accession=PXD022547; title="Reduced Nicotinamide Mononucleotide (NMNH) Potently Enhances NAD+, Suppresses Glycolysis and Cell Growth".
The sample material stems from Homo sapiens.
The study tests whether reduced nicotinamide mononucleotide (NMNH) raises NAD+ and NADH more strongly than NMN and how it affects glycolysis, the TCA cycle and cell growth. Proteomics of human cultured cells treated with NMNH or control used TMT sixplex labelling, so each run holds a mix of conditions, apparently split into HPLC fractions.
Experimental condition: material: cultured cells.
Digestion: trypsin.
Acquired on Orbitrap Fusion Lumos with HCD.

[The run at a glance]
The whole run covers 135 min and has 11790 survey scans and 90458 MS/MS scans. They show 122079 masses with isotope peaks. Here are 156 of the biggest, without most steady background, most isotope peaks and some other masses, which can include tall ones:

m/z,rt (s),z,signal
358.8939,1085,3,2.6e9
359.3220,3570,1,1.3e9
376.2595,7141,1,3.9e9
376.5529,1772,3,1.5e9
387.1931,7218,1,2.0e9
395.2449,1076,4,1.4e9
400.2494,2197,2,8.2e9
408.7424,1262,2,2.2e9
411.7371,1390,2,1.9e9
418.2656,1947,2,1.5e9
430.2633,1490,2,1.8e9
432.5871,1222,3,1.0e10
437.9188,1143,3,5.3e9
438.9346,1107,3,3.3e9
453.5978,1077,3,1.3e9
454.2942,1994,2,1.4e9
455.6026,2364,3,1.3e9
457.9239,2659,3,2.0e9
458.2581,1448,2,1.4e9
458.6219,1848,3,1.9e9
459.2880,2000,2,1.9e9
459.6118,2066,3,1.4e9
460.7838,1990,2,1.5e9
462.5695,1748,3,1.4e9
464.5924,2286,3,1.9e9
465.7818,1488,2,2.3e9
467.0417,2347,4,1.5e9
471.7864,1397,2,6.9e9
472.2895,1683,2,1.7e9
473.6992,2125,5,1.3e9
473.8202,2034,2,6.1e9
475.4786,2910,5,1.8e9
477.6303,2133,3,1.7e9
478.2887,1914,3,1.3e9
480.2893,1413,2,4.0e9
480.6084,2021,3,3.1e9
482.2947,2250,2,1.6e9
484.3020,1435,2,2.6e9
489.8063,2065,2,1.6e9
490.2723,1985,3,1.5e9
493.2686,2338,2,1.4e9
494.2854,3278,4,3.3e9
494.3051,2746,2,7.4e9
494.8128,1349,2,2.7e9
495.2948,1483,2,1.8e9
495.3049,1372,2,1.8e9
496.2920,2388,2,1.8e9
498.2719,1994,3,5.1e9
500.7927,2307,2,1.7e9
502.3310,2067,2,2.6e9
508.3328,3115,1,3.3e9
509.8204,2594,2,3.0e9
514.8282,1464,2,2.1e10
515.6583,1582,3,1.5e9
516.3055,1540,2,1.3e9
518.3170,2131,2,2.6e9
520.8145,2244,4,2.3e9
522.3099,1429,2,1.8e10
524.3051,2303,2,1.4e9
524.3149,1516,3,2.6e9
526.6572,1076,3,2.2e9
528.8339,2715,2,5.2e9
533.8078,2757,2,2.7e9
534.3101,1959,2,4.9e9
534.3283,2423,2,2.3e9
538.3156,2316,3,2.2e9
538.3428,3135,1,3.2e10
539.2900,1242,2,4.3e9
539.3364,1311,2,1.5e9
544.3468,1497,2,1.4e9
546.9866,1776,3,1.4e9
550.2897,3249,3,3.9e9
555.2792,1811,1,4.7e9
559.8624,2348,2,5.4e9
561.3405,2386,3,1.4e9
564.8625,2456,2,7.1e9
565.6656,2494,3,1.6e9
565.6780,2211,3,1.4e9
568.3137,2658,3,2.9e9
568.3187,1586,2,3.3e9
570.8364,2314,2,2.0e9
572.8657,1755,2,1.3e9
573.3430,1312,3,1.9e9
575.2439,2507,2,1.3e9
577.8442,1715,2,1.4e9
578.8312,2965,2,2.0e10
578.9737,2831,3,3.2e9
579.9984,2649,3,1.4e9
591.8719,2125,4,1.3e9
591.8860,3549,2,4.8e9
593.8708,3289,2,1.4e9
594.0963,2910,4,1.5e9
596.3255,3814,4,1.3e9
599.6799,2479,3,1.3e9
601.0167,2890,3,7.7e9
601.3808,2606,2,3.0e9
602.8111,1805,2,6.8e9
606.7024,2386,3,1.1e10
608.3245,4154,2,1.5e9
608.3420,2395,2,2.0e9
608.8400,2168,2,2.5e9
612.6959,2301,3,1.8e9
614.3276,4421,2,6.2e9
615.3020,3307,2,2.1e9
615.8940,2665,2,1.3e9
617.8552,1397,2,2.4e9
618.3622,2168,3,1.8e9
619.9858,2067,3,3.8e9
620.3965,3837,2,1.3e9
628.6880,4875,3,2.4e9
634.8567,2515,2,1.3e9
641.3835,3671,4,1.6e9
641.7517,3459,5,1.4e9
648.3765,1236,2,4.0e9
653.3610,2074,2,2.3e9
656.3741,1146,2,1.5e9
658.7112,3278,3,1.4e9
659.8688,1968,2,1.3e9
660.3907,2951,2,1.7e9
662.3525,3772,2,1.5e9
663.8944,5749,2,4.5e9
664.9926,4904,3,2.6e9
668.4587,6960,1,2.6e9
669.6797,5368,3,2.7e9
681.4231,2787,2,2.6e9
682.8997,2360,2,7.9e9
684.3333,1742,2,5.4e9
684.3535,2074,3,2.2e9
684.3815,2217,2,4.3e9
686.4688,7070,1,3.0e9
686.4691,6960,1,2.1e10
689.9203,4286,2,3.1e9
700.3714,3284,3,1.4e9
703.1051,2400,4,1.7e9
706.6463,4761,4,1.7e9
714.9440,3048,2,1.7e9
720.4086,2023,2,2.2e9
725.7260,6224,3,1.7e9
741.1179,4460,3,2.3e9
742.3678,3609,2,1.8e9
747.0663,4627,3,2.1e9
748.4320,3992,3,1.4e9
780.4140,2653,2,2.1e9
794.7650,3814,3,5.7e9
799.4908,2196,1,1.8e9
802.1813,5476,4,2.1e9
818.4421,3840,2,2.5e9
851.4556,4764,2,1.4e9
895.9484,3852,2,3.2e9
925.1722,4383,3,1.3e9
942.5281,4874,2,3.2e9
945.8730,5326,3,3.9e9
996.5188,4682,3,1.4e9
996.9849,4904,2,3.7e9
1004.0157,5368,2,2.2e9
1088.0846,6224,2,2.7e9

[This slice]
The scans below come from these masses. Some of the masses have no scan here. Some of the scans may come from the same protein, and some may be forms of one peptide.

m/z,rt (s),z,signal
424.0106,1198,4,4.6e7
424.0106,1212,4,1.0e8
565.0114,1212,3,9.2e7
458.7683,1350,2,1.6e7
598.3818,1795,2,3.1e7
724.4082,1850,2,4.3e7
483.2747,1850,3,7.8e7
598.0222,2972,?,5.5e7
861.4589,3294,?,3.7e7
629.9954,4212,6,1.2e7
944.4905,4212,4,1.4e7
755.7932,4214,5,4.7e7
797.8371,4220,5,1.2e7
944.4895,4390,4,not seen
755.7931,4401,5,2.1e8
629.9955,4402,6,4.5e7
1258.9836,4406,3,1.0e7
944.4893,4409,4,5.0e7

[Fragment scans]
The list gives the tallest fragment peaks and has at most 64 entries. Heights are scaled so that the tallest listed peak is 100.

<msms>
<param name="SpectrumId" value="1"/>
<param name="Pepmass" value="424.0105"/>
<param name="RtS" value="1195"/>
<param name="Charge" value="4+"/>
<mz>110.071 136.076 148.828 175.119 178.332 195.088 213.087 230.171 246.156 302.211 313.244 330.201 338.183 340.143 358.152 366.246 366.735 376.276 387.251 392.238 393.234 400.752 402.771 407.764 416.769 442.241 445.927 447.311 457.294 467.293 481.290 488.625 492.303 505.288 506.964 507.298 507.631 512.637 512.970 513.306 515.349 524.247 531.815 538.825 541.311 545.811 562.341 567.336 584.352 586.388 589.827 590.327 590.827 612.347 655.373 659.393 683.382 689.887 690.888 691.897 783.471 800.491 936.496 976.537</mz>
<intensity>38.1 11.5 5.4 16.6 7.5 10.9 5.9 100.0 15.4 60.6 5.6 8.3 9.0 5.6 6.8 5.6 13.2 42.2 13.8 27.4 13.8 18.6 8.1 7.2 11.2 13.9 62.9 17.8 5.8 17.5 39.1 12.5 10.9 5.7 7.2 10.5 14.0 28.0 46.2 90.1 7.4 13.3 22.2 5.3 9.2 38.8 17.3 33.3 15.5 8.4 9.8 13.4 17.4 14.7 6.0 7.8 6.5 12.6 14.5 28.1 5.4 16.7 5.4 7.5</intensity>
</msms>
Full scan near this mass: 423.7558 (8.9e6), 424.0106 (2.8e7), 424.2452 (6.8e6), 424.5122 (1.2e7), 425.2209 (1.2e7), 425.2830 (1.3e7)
Shortlist:
- [TMT6plex]-GK[TMT6plex]STEEARK[TMT6plex], probability 99%
Source protein: Glucose-6-phosphate isomerase (GPI, P06744)
Marked peaks:
mz,ion
230.171,tag ion
302.211,y(3)^2+
376.276,y(1)
481.290,b(5)^2+
545.811,b(6)^2+
366.735,y(4)^2+
416.769,b(4)^2+
586.388,y(3)-NH3
515.349,y(2)-NH3
407.764,b(4)-H2O^2+
366.246,b(3)^2+

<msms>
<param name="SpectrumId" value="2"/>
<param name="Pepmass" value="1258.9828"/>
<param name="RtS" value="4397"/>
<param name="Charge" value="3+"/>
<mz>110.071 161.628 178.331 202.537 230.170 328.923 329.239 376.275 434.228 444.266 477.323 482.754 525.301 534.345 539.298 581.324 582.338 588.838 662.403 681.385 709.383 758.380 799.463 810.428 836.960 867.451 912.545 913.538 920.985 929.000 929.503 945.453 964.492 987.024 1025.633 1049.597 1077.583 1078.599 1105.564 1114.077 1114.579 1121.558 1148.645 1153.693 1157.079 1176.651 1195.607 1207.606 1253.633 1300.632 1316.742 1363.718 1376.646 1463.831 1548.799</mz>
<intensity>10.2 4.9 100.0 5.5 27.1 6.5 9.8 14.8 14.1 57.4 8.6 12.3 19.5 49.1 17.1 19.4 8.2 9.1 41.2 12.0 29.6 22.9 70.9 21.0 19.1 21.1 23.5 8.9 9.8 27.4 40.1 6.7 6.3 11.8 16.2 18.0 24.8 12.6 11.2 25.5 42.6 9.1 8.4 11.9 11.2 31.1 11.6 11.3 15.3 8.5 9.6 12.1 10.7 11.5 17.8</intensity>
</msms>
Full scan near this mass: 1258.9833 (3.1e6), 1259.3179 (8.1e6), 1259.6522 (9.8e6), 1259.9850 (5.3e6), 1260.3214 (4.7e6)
Shortlist:
- [TMT6plex]-VDHQTGPIVWGEPGTN[Deamidated]GQHAFYQLIHQGTK[TMT6plex], probability 90%
Source protein: Glucose-6-phosphate isomerase (GPI, P06744)
Marked peaks:
mz,ion
799.463,y(5)
444.266,b(2)
534.345,y(3)
1114.579,y(18)^2+ isotope
662.403,y(4)
929.503,y(14)^2+ isotope
1176.651,b(9)
709.383,b(4)
929.000,y(14)^2+
230.170,tag ion
1114.077,y(18)^2+
1077.583,b(8)
912.545,y(6)
867.451,b(6)
810.428,b(5)
581.324,b(3)
1049.597,a(8)
1548.799,b(12)
539.298,b(8)^2+
1025.633,y(7)
376.275,y(1)
434.228,b(6)^2+
482.754,b(7)^2+
681.385,a(4)
1153.693,y(8)
1463.831,y(10)
1105.564,y(18)-NH3^2+
110.071,imm H
329.239,b(1)
1316.742,y(9)
588.838,b(9)^2+
477.323,y(2)

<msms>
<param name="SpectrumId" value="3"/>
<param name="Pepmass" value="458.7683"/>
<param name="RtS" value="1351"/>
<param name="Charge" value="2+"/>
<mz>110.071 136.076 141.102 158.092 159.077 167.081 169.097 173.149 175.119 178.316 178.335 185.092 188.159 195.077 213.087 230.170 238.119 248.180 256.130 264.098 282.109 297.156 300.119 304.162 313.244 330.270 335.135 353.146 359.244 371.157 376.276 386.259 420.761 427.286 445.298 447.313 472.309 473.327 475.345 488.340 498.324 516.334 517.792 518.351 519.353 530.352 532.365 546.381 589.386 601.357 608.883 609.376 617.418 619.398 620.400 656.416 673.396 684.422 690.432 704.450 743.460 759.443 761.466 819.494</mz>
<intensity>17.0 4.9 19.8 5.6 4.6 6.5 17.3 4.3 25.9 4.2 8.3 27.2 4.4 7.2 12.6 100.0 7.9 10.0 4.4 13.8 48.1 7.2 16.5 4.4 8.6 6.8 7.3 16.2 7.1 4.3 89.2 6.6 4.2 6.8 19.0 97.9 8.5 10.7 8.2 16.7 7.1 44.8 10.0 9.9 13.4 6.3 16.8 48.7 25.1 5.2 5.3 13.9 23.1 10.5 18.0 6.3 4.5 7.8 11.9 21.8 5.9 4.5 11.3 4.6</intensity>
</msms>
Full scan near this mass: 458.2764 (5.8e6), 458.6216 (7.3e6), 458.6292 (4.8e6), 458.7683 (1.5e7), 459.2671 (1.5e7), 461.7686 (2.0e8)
Shortlist:
- DPSAVAK[TMT6plex], probability 98%
Source protein: Glucose-6-phosphate isomerase (GPI, P06744)
Marked peaks:
mz,ion
230.170,tag ion
447.313,y(2)
376.276,y(1)
546.381,y(3)
282.109,b(3)-H2O
185.092,a(2)
617.418,y(4)
704.450,y(5)
300.119,b(3)
353.146,b(4)-H2O
213.087,b(2)
238.119,internal-PSA-H2O
195.077,b(2)-H2O
159.077,internal-SA
256.130,internal-PSA
371.157,b(4)

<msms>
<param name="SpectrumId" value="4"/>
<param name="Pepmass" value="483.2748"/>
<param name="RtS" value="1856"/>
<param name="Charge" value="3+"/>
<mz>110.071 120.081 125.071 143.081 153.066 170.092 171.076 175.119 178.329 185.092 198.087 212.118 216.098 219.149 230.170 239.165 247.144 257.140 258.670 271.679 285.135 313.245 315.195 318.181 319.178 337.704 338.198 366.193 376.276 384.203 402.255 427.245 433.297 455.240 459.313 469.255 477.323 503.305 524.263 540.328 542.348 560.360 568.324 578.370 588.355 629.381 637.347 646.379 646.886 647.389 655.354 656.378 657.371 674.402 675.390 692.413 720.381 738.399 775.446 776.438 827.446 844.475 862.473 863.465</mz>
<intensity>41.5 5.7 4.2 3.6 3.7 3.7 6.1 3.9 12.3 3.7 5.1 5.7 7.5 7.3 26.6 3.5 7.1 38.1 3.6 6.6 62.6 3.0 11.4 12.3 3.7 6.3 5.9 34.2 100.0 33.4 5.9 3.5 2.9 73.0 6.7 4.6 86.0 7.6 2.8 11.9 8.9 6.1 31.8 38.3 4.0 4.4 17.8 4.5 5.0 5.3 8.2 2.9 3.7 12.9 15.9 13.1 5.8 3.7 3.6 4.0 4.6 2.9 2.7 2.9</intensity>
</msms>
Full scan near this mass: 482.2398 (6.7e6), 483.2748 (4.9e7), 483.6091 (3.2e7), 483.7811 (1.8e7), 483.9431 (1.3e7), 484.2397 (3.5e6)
Shortlist:
- HFVALSTNTTK[TMT6plex], probability 99%
Source protein: Glucose-6-phosphate isomerase (GPI, P06744)
Marked peaks:
mz,ion
376.276,y(1)
477.323,y(2)
455.240,b(4)
285.135,b(2)
110.071,imm H
578.370,y(3)
257.140,a(2)
366.193,b(3)-H2O
384.203,b(3)
568.324,b(5)
230.170,tag ion
637.347,b(6)-H2O
675.390,y(4)-NH3
692.413,y(4)
674.402,y(4)-H2O
318.181,internal-FVA
540.328,a(5)
655.354,b(6)
216.098,internal-TN
219.149,internal-FV-CO
247.144,internal-FV
459.313,y(2)-H2O
337.704,y(4)-H2O^2+
560.360,y(3)-H2O
338.198,y(4)-NH3^2+
120.081,imm F
198.087,internal-TN-H2O
776.438,y(5)-NH3
319.178,b(6)-H2O^2+
738.399,b(7)-H2O
775.446,y(5)-H2O
239.165,y(2)^2+
427.245,a(4)
863.465,y(6)-NH3

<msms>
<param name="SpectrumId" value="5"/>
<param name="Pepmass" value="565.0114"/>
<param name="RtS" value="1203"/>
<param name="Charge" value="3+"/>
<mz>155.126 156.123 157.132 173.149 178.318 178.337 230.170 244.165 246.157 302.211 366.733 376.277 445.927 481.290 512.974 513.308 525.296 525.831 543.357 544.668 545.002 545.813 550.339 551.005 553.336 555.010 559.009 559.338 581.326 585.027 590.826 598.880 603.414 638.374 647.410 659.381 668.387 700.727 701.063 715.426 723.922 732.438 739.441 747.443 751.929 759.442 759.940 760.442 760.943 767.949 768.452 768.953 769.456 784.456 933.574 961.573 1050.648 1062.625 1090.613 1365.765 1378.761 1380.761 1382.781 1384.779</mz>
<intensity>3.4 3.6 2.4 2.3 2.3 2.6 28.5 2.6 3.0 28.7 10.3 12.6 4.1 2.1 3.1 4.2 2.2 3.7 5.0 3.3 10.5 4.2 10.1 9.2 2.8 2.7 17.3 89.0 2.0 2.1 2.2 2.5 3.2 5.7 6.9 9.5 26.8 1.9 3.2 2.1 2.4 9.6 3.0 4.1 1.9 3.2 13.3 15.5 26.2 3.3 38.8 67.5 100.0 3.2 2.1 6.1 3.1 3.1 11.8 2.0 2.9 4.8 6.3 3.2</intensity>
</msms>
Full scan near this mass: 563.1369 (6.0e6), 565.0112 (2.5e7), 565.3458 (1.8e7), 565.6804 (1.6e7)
Same neutral mass as scan 1, in a different charge state and at about the same time. Recurring here: that scan's b(5)^2+, b(6)^2+, y(1), y(3)^2+ and y(4)^2+.
Shortlist:
- [TMT6plex]-GK[TMT6plex]STEEARK[TMT6plex], probability 99%
Source protein: Glucose-6-phosphate isomerase (GPI, P06744)
Marked peaks:
mz,ion
559.338,parent-NH3^3+
302.211,y(3)^2+
230.170,tag ion
559.009,parent-H2O^3+
376.277,y(1)
1090.613,b(6)
366.733,y(4)^2+
659.381,b(8)^2+
961.573,b(5)
545.813,b(6)^2+
603.414,y(3)
1062.625,a(6)
525.296,y(7)^2+
933.574,a(5)
481.290,b(5)^2+
715.426,y(4)-NH3
581.326,b(7)^2+

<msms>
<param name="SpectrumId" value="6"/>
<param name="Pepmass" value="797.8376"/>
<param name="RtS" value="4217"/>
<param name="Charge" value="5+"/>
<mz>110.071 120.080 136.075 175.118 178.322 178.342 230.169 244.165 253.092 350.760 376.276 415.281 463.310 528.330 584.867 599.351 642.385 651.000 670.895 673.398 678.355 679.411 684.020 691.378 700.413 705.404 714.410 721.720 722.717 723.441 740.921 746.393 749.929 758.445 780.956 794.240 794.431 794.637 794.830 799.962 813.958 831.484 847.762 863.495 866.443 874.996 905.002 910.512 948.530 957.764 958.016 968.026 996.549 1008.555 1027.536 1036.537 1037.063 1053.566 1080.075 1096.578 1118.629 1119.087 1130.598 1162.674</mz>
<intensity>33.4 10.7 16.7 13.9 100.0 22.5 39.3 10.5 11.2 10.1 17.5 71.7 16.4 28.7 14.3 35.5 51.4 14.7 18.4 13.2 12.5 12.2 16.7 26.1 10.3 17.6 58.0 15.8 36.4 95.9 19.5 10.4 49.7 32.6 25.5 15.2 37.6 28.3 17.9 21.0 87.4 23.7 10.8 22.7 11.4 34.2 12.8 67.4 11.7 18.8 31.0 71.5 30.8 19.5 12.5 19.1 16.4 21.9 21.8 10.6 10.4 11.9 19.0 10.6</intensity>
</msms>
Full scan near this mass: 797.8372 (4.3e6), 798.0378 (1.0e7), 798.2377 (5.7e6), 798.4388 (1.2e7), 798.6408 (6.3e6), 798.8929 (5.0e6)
Shortlist:
- [TMT6plex]-K[TMT6plex]IEPELDGSAQVTSHDASTN[Deamidated]GLINFIK[TMT6plex]QQR, probability 95%
Source protein: Glucose-6-phosphate isomerase (GPI, P06744)
Marked peaks:
mz,ion
723.441,y(10)^2+
813.958,b(11)^2+
415.281,b(3)^2+
968.026,y(15)^2+
910.512,y(14)^2+
714.410,b(9)^2+
642.385,b(7)^2+
749.929,b(10)^2+
230.169,tag ion
794.431,parent-NH3^5+
722.717,b(16)^3+
874.996,y(13)^2+
110.071,imm H
528.330,b(5)^2+
794.637,parent-NH3^5+ isotope
691.378,y(16)^3+
780.956,y(11)^2+
831.484,y(12)^2+
863.495,b(12)^2+
1080.075,y(17)^2+
740.921,b(10)-H2O^2+
1130.598,y(18)^2+
670.895,b(8)^2+
705.404,b(9)-H2O^2+
794.240,parent-H2O^5+
584.867,b(6)^2+
175.118,y(1)
905.002,b(13)-H2O^2+
1119.087,b(17)^2+
948.530,b(14)-H2O^2+
866.443,b(21)^3+
253.092,internal-HD
120.080,imm F
1162.674,y(7)
746.393,b(17)^3+
350.760,b(2)^2+

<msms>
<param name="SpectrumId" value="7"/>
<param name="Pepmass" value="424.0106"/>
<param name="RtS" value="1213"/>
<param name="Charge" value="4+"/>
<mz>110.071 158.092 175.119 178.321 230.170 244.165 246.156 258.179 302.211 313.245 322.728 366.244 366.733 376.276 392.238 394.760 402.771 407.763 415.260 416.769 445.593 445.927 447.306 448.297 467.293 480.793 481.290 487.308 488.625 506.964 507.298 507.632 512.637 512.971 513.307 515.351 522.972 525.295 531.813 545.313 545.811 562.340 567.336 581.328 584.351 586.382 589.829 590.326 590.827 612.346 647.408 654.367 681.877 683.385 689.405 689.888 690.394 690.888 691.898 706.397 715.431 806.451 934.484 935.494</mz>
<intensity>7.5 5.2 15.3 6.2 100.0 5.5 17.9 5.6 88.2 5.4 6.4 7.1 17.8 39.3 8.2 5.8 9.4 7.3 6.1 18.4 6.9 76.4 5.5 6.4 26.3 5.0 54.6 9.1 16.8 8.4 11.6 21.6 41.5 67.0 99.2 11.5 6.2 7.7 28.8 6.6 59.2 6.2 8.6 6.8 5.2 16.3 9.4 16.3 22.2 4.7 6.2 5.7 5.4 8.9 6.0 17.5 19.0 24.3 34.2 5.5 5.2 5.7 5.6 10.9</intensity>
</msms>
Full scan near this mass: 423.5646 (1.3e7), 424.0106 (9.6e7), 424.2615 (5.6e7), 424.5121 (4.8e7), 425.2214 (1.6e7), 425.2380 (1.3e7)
Same precursor as scan 1 and at about the same time. The peaks in common include that scan's b(3)^2+, b(4)^2+, b(5)^2+, b(6)^2+, y(1), y(3)^2+ and y(4)^2+.
Shortlist:
- [TMT6plex]-GK[TMT6plex]STEEARK[TMT6plex], probability 99%
Source protein: Glucose-6-phosphate isomerase (GPI, P06744)
Marked peaks:
mz,ion
230.170,tag ion
302.211,y(3)^2+
545.811,b(6)^2+
481.290,b(5)^2+
376.276,y(1)
416.769,b(4)^2+
366.733,y(4)^2+
515.351,y(2)-NH3
525.295,y(7)^2+
407.763,b(4)-H2O^2+
366.244,b(3)^2+
581.328,b(7)^2+
322.728,b(2)^2+
258.179,y(2)-NH3^2+
715.431,y(4)-NH3

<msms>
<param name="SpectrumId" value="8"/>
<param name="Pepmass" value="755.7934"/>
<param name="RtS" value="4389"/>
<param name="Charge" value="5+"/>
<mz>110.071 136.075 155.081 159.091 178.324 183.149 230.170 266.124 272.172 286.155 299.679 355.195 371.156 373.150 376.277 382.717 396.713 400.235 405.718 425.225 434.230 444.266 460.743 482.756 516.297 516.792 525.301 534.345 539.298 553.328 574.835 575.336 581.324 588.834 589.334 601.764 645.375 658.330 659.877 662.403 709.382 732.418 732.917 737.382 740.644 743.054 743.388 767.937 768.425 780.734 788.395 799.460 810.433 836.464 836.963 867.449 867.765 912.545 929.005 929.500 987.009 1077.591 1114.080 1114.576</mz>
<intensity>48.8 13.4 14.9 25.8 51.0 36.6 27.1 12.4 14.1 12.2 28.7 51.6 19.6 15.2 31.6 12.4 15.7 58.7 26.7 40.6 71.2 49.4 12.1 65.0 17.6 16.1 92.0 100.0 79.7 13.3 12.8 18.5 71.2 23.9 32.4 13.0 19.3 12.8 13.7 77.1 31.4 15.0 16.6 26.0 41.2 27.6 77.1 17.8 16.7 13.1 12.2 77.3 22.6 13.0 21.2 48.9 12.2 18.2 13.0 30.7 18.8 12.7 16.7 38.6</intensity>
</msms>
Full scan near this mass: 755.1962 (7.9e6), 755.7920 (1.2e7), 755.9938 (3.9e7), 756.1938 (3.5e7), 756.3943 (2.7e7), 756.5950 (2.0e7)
The same neutral mass as scan 2, at another charge and at about the same time. Shared peaks include scan 2's b(9)^2+, y(1), y(3), y(4), y(5), y(6), y(14)^2+ and y(18)^2+.
Shortlist:
- [TMT6plex]-VDHQTGPIVWGEPGTN[Deamidated]GQHAFYQLIHQGTK[TMT6plex], probability 95%
Source protein: Glucose-6-phosphate isomerase (GPI, P06744)
Marked peaks:
mz,ion
534.345,y(3)
539.298,b(8)^2+
799.460,y(5)
662.403,y(4)
581.324,b(3)
434.230,b(6)^2+
482.756,b(7)^2+
400.235,y(5)^2+
355.195,b(4)^2+
444.266,b(2)
867.449,b(6)
110.071,imm H
425.225,b(6)-H2O^2+
1114.576,y(18)^2+ isotope
589.334,b(9)^2+ isotope
376.277,y(1)
709.382,b(4)
743.054,y(18)^3+
230.170,tag ion
405.718,b(5)^2+
159.091,imm W
588.834,b(9)^2+
810.433,b(5)
836.963,y(12)^2+ isotope
371.156,internal-PGTN[Deamidated]
645.375,y(4)-NH3
912.545,y(6)
767.937,y(11)^2+
1114.080,y(18)^2+
732.917,y(10)^2+ isotope
396.713,b(5)-H2O^2+
373.150,internal-WGE
732.418,y(10)^2+
155.081,internal-GP
136.075,imm Y
553.328,a(3)
836.464,y(12)^2+
929.005,y(14)^2+
1077.591,b(8)
266.124,internal-HQ
286.155,internal-VW

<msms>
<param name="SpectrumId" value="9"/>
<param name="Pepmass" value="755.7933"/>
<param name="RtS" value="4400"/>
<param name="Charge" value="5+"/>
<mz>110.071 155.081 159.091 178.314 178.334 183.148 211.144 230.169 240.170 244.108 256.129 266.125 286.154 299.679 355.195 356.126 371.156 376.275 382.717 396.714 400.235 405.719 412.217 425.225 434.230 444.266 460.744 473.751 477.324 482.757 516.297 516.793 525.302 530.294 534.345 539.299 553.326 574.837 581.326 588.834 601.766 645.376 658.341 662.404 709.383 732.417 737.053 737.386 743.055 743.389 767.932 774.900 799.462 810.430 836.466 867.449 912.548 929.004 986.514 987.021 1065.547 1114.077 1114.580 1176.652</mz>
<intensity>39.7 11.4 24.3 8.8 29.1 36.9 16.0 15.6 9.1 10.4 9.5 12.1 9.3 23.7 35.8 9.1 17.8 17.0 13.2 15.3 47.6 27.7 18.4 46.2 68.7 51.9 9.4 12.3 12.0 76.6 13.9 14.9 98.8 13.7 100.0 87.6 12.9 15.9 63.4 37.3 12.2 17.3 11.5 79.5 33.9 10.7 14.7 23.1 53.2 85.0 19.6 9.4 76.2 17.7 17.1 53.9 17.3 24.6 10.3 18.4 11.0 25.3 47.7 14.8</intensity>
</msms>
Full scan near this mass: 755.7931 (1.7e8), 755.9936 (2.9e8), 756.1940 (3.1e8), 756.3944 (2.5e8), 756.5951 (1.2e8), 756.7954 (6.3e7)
The same precursor as scan 8 and at about the same time. Shared peaks include scan 8's y(5)^2+, y(6), y(10)^2+, y(11)^2+, y(12)^2+, y(14)^2+, y(18)^2+ and y(18)^3+.
Shortlist:
- [TMT6plex]-VDHQTGPIVWGEPGTN[Deamidated]GQHAFYQLIHQGTK[TMT6plex], probability 98%
Source protein: Glucose-6-phosphate isomerase (GPI, P06744)
Marked peaks:
mz,ion
534.345,y(3)
539.299,b(8)^2+
743.389,y(18)^3+ isotope
662.404,y(4)
482.757,b(7)^2+
799.462,y(5)
434.230,b(6)^2+
581.326,b(3)
867.449,b(6)
743.055,y(18)^3+
444.266,b(2)
1114.580,y(18)^2+ isotope
400.235,y(5)^2+
425.225,b(6)-H2O^2+
110.071,imm H
588.834,b(9)^2+
183.148,internal-PI-CO
355.195,b(4)^2+
709.383,b(4)
405.719,b(5)^2+
1114.077,y(18)^2+
929.004,y(14)^2+
159.091,imm W
767.932,y(11)^2+
987.021,y(15)^2+ isotope
371.156,internal-PGTN[Deamidated]
810.430,b(5)
912.548,y(6)
645.376,y(4)-NH3
836.466,y(12)^2+
376.275,y(1)
211.144,internal-PI
230.169,tag ion
396.714,b(5)-H2O^2+
1176.652,b(9)
530.294,b(8)-H2O^2+
553.326,a(3)
473.751,b(7)-H2O^2+
266.125,internal-HQ
477.324,y(2)
155.081,internal-GP
1065.547,y(17)^2+
732.417,y(10)^2+
244.108,internal-WG
986.514,y(15)^2+
256.129,internal-TGP
774.900,b(12)^2+
286.154,internal-VW

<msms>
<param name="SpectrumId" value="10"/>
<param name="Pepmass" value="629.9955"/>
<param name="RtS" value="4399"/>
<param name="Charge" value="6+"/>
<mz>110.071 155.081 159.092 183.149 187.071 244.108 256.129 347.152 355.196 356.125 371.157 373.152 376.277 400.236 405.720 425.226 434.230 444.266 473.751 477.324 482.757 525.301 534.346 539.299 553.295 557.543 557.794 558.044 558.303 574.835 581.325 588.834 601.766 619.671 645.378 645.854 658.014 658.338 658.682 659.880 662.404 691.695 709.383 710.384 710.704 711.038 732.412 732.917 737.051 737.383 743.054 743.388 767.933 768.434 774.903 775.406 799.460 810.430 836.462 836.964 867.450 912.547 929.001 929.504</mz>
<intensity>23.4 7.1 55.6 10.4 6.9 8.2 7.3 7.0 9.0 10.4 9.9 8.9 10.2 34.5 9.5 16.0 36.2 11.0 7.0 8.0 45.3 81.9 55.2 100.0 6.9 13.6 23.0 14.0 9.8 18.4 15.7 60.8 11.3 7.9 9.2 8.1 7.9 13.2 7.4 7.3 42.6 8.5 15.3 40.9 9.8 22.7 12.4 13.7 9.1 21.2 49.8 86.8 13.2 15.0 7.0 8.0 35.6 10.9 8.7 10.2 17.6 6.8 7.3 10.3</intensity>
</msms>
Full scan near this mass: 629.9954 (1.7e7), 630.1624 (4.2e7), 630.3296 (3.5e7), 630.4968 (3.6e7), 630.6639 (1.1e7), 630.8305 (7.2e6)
The same neutral mass as scan 9, at another charge and at about the same time. The peaks in common include scan 9's y(5), y(5)^2+, y(6), y(10)^2+, y(11)^2+, y(12)^2+, y(14)^2+ and y(18)^3+.
Shortlist:
- [TMT6plex]-VDHQTGPIVWGEPGTN[Deamidated]GQHAFYQLIHQGTK[TMT6plex], probability 95%
Source protein: Glucose-6-phosphate isomerase (GPI, P06744)
Marked peaks:
mz,ion
539.299,b(8)^2+
743.388,y(18)^3+ isotope
588.834,b(9)^2+
159.092,imm W
534.346,y(3)
743.054,y(18)^3+
482.757,b(7)^2+
662.404,y(4)
710.384,b(11)^2+
434.230,b(6)^2+
799.460,y(5)
400.236,y(5)^2+
110.071,imm H
711.038,y(17)^3+ isotope
867.450,b(6)
425.226,b(6)-H2O^2+
581.325,b(3)
709.383,b(4)
768.434,y(11)^2+ isotope
732.917,y(10)^2+ isotope
767.933,y(11)^2+
732.412,y(10)^2+
444.266,b(2)
810.430,b(5)
929.504,y(14)^2+ isotope
836.964,y(12)^2+ isotope
376.277,y(1)
371.157,internal-PGTN[Deamidated]
710.704,y(17)^3+
405.720,b(5)^2+
645.378,y(4)-NH3
355.196,b(4)^2+
373.152,internal-WGE
836.462,y(12)^2+
691.695,y(16)^3+
244.108,internal-WG
477.324,y(2)
775.406,b(12)^2+ isotope
658.014,y(15)^3+
619.671,y(14)^3+
929.001,y(14)^2+
256.129,internal-TGP
155.081,internal-GP
774.903,b(12)^2+
473.751,b(7)-H2O^2+
187.071,internal-GE
912.547,y(6)

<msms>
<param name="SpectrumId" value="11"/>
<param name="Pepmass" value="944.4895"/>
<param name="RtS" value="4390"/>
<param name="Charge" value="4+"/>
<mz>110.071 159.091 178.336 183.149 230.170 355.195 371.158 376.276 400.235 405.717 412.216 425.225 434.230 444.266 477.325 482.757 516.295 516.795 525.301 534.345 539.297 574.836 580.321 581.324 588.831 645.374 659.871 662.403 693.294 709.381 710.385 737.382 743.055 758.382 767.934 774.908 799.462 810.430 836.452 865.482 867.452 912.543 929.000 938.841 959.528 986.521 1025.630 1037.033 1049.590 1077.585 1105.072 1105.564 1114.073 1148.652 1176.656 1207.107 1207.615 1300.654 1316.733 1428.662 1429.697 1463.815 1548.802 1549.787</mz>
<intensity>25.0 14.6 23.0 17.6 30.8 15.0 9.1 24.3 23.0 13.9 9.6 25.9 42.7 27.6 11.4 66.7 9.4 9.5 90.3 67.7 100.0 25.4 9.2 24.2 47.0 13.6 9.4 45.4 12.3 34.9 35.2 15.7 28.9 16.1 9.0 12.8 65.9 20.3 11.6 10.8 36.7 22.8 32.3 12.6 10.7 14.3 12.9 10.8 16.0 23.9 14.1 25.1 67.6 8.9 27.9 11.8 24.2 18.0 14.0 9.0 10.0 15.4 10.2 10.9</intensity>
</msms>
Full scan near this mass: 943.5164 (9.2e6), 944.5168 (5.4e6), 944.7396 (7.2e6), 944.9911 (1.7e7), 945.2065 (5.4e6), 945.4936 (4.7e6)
Same neutral mass as scan 10, at another charge and at about the same time. Shared peaks include scan 10's y(4), y(5), y(5)^2+, y(6), y(11)^2+, y(12)^2+, y(14)^2+ and y(18)^3+.
Shortlist:
- [TMT6plex]-VDHQTGPIVWGEPGTN[Deamidated]GQHAFYQLIHQGTK[TMT6plex], probability 98%
Source protein: Glucose-6-phosphate isomerase (GPI, P06744)
Marked peaks:
mz,ion
539.297,b(8)^2+
534.345,y(3)
1114.073,y(18)^2+
482.757,b(7)^2+
799.462,y(5)
588.831,b(9)^2+
662.403,y(4)
434.230,b(6)^2+
867.452,b(6)
710.385,b(11)^2+
709.381,b(4)
929.000,y(14)^2+
230.170,tag ion
743.055,y(18)^3+
1176.656,b(9)
444.266,b(2)
425.225,b(6)-H2O^2+
1105.564,y(18)-NH3^2+
110.071,imm H
376.276,y(1)
581.324,b(3)
1207.615,y(20)^2+ isotope
1077.585,b(8)
400.235,y(5)^2+
912.543,y(6)
810.430,b(5)
1049.590,a(8)
1463.815,y(10)
355.195,b(4)^2+
159.091,imm W
986.521,y(15)^2+
1105.072,y(18)-H2O^2+
405.717,b(5)^2+
645.374,y(4)-NH3
1025.630,y(7)
774.908,b(12)^2+
1207.107,y(20)^2+
836.452,y(12)^2+
477.325,y(2)
1037.033,y(16)^2+
1548.802,b(12)
580.321,b(9)-NH3^2+
371.158,internal-PGTN[Deamidated]
767.934,y(11)^2+

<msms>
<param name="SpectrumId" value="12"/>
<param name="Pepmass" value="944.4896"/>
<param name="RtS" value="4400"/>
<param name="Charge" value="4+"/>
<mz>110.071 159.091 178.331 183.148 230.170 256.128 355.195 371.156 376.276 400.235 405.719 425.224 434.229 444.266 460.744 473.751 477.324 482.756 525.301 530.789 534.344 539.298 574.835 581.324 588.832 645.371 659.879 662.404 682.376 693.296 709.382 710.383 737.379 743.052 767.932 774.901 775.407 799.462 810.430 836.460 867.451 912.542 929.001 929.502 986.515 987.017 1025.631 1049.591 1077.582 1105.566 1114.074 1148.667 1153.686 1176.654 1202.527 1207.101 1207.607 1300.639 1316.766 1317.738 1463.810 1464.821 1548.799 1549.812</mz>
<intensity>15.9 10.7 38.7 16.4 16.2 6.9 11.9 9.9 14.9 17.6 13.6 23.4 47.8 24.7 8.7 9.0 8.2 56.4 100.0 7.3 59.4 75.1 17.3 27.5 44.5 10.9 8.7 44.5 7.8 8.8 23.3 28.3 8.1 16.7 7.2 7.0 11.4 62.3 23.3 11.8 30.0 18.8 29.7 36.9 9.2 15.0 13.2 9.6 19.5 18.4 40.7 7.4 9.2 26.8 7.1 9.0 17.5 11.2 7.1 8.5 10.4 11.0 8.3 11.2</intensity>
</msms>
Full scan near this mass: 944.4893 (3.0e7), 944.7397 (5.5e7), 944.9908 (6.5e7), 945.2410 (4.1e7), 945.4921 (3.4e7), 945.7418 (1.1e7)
The same neutral mass as scan 10, at another charge and at about the same time. Recurring here: that scan's y(4), y(5), y(5)^2+, y(6), y(11)^2+, y(12)^2+, y(14)^2+ and y(18)^3+.
Shortlist:
- [TMT6plex]-VDHQTGPIVWGEPGTN[Deamidated]GQHAFYQLIHQGTK[TMT6plex], probability 98%
Source protein: Glucose-6-phosphate isomerase (GPI, P06744)
Marked peaks:
mz,ion
539.298,b(8)^2+
799.462,y(5)
534.344,y(3)
482.756,b(7)^2+
434.229,b(6)^2+
662.404,y(4)
588.832,b(9)^2+
1114.074,y(18)^2+
929.502,y(14)^2+ isotope
867.451,b(6)
929.001,y(14)^2+
710.383,b(11)^2+
581.324,b(3)
1176.654,b(9)
444.266,b(2)
425.224,b(6)-H2O^2+
810.430,b(5)
709.382,b(4)
1077.582,b(8)
912.542,y(6)
1105.566,y(18)-NH3^2+
400.235,y(5)^2+
1207.607,y(20)^2+ isotope
743.052,y(18)^3+
230.170,tag ion
110.071,imm H
987.017,y(15)^2+ isotope
376.276,y(1)
405.719,b(5)^2+
1025.631,y(7)
355.195,b(4)^2+
836.460,y(12)^2+
775.407,b(12)^2+ isotope
1549.812,b(12) isotope
1464.821,y(10) isotope
645.371,y(4)-NH3
159.091,imm W
1463.810,y(10)
371.156,internal-PGTN[Deamidated]
1049.591,a(8)
1153.686,y(8)
986.515,y(15)^2+
473.751,b(7)-H2O^2+
1207.101,y(20)^2+
1548.799,b(12)
477.324,y(2)
1148.667,a(9)
530.789,b(8)-NH3^2+
767.932,y(11)^2+
774.901,b(12)^2+
256.128,internal-TGP

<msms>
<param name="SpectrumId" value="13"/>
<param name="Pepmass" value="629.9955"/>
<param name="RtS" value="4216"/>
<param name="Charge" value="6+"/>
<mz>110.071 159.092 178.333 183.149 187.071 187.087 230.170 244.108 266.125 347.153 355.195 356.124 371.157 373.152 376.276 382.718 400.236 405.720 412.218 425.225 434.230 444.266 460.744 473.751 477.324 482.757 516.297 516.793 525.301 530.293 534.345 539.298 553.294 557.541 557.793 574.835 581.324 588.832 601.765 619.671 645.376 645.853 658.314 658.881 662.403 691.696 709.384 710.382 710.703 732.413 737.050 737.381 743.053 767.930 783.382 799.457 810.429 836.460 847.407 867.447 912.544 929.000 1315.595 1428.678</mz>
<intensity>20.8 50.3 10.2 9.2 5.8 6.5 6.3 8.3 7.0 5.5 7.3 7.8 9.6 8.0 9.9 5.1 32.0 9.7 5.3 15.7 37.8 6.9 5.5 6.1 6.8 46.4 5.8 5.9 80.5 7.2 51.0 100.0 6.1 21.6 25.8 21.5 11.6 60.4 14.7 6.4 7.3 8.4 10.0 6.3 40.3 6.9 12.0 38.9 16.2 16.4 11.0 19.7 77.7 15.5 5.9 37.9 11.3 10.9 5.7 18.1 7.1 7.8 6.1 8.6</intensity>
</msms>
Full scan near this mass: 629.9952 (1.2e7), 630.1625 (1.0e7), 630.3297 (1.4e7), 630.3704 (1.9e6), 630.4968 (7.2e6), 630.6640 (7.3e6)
The same precursor as scan 10, but 3 min earlier. Shared peaks include that scan's y(10)^2+, y(11)^2+, y(12)^2+, y(14)^2+, y(14)^3+, y(16)^3+, y(17)^3+ and y(18)^3+.
Shortlist:
- [TMT6plex]-VDHQTGPIVWGEPGTN[Deamidated]GQHAFYQLIHQGTK[TMT6plex], probability 90%
Source protein: Glucose-6-phosphate isomerase (GPI, P06744)
Marked peaks:
mz,ion
539.298,b(8)^2+
743.053,y(18)^3+
588.832,b(9)^2+
534.345,y(3)
159.092,imm W
482.757,b(7)^2+
662.403,y(4)
710.382,b(11)^2+
799.457,y(5)
434.230,b(6)^2+
400.236,y(5)^2+
110.071,imm H
867.447,b(6)
732.413,y(10)^2+
710.703,y(17)^3+
425.225,b(6)-H2O^2+
767.930,y(11)^2+
709.384,b(4)
581.324,b(3)
810.429,b(5)
836.460,y(12)^2+
376.276,y(1)
405.720,b(5)^2+
371.157,internal-PGTN[Deamidated]
244.108,internal-WG
373.152,internal-WGE
929.000,y(14)^2+
645.376,y(4)-NH3
355.195,b(4)^2+
530.293,b(8)-H2O^2+
912.544,y(6)
266.125,internal-HQ
444.266,b(2)
691.696,y(16)^3+
477.324,y(2)
619.671,y(14)^3+
230.170,tag ion
658.881,y(9)^2+
473.751,b(7)-H2O^2+
187.071,internal-GE

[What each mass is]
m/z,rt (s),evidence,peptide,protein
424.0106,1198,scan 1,[TMT6plex]-GK[TMT6plex]STEEARK[TMT6plex],GPI
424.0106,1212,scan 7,[TMT6plex]-GK[TMT6plex]STEEARK[TMT6plex],GPI
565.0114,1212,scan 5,[TMT6plex]-GK[TMT6plex]STEEARK[TMT6plex],GPI
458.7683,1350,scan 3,DPSAVAK[TMT6plex],GPI
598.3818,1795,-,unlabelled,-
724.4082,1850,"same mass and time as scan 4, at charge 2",HFVALSTNTTK[TMT6plex],GPI
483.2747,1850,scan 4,HFVALSTNTTK[TMT6plex],GPI
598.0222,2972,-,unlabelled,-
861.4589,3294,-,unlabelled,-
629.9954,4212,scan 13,[TMT6plex]-VDHQTGPIVWGEPGTN[Deamidated]GQHAFYQLIHQGTK[TMT6plex],GPI
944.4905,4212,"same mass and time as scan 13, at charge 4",[TMT6plex]-VDHQTGPIVWGEPGTN[Deamidated]GQHAFYQLIHQGTK[TMT6plex],GPI
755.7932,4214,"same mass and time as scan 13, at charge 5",[TMT6plex]-VDHQTGPIVWGEPGTN[Deamidated]GQHAFYQLIHQGTK[TMT6plex],GPI
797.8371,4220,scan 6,[TMT6plex]-K[TMT6plex]IEPELDGSAQVTSHDASTN[Deamidated]GLINFIK[TMT6plex]QQR,GPI
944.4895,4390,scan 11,[TMT6plex]-VDHQTGPIVWGEPGTN[Deamidated]GQHAFYQLIHQGTK[TMT6plex],GPI
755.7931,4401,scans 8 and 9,[TMT6plex]-VDHQTGPIVWGEPGTN[Deamidated]GQHAFYQLIHQGTK[TMT6plex],GPI
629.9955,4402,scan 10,[TMT6plex]-VDHQTGPIVWGEPGTN[Deamidated]GQHAFYQLIHQGTK[TMT6plex],GPI
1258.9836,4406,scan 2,[TMT6plex]-VDHQTGPIVWGEPGTN[Deamidated]GQHAFYQLIHQGTK[TMT6plex],GPI
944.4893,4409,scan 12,[TMT6plex]-VDHQTGPIVWGEPGTN[Deamidated]GQHAFYQLIHQGTK[TMT6plex],GPI

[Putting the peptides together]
- Scans 1, 2, 3, 4, 5, 6, 7, 8, 9, 10, 11, 12 and 13: 5 peptides of Glucose-6-phosphate isomerase (GPI, P06744). These scans cover residues 235-252, 371-400, 439-447 and 524-553 of its 558 residues.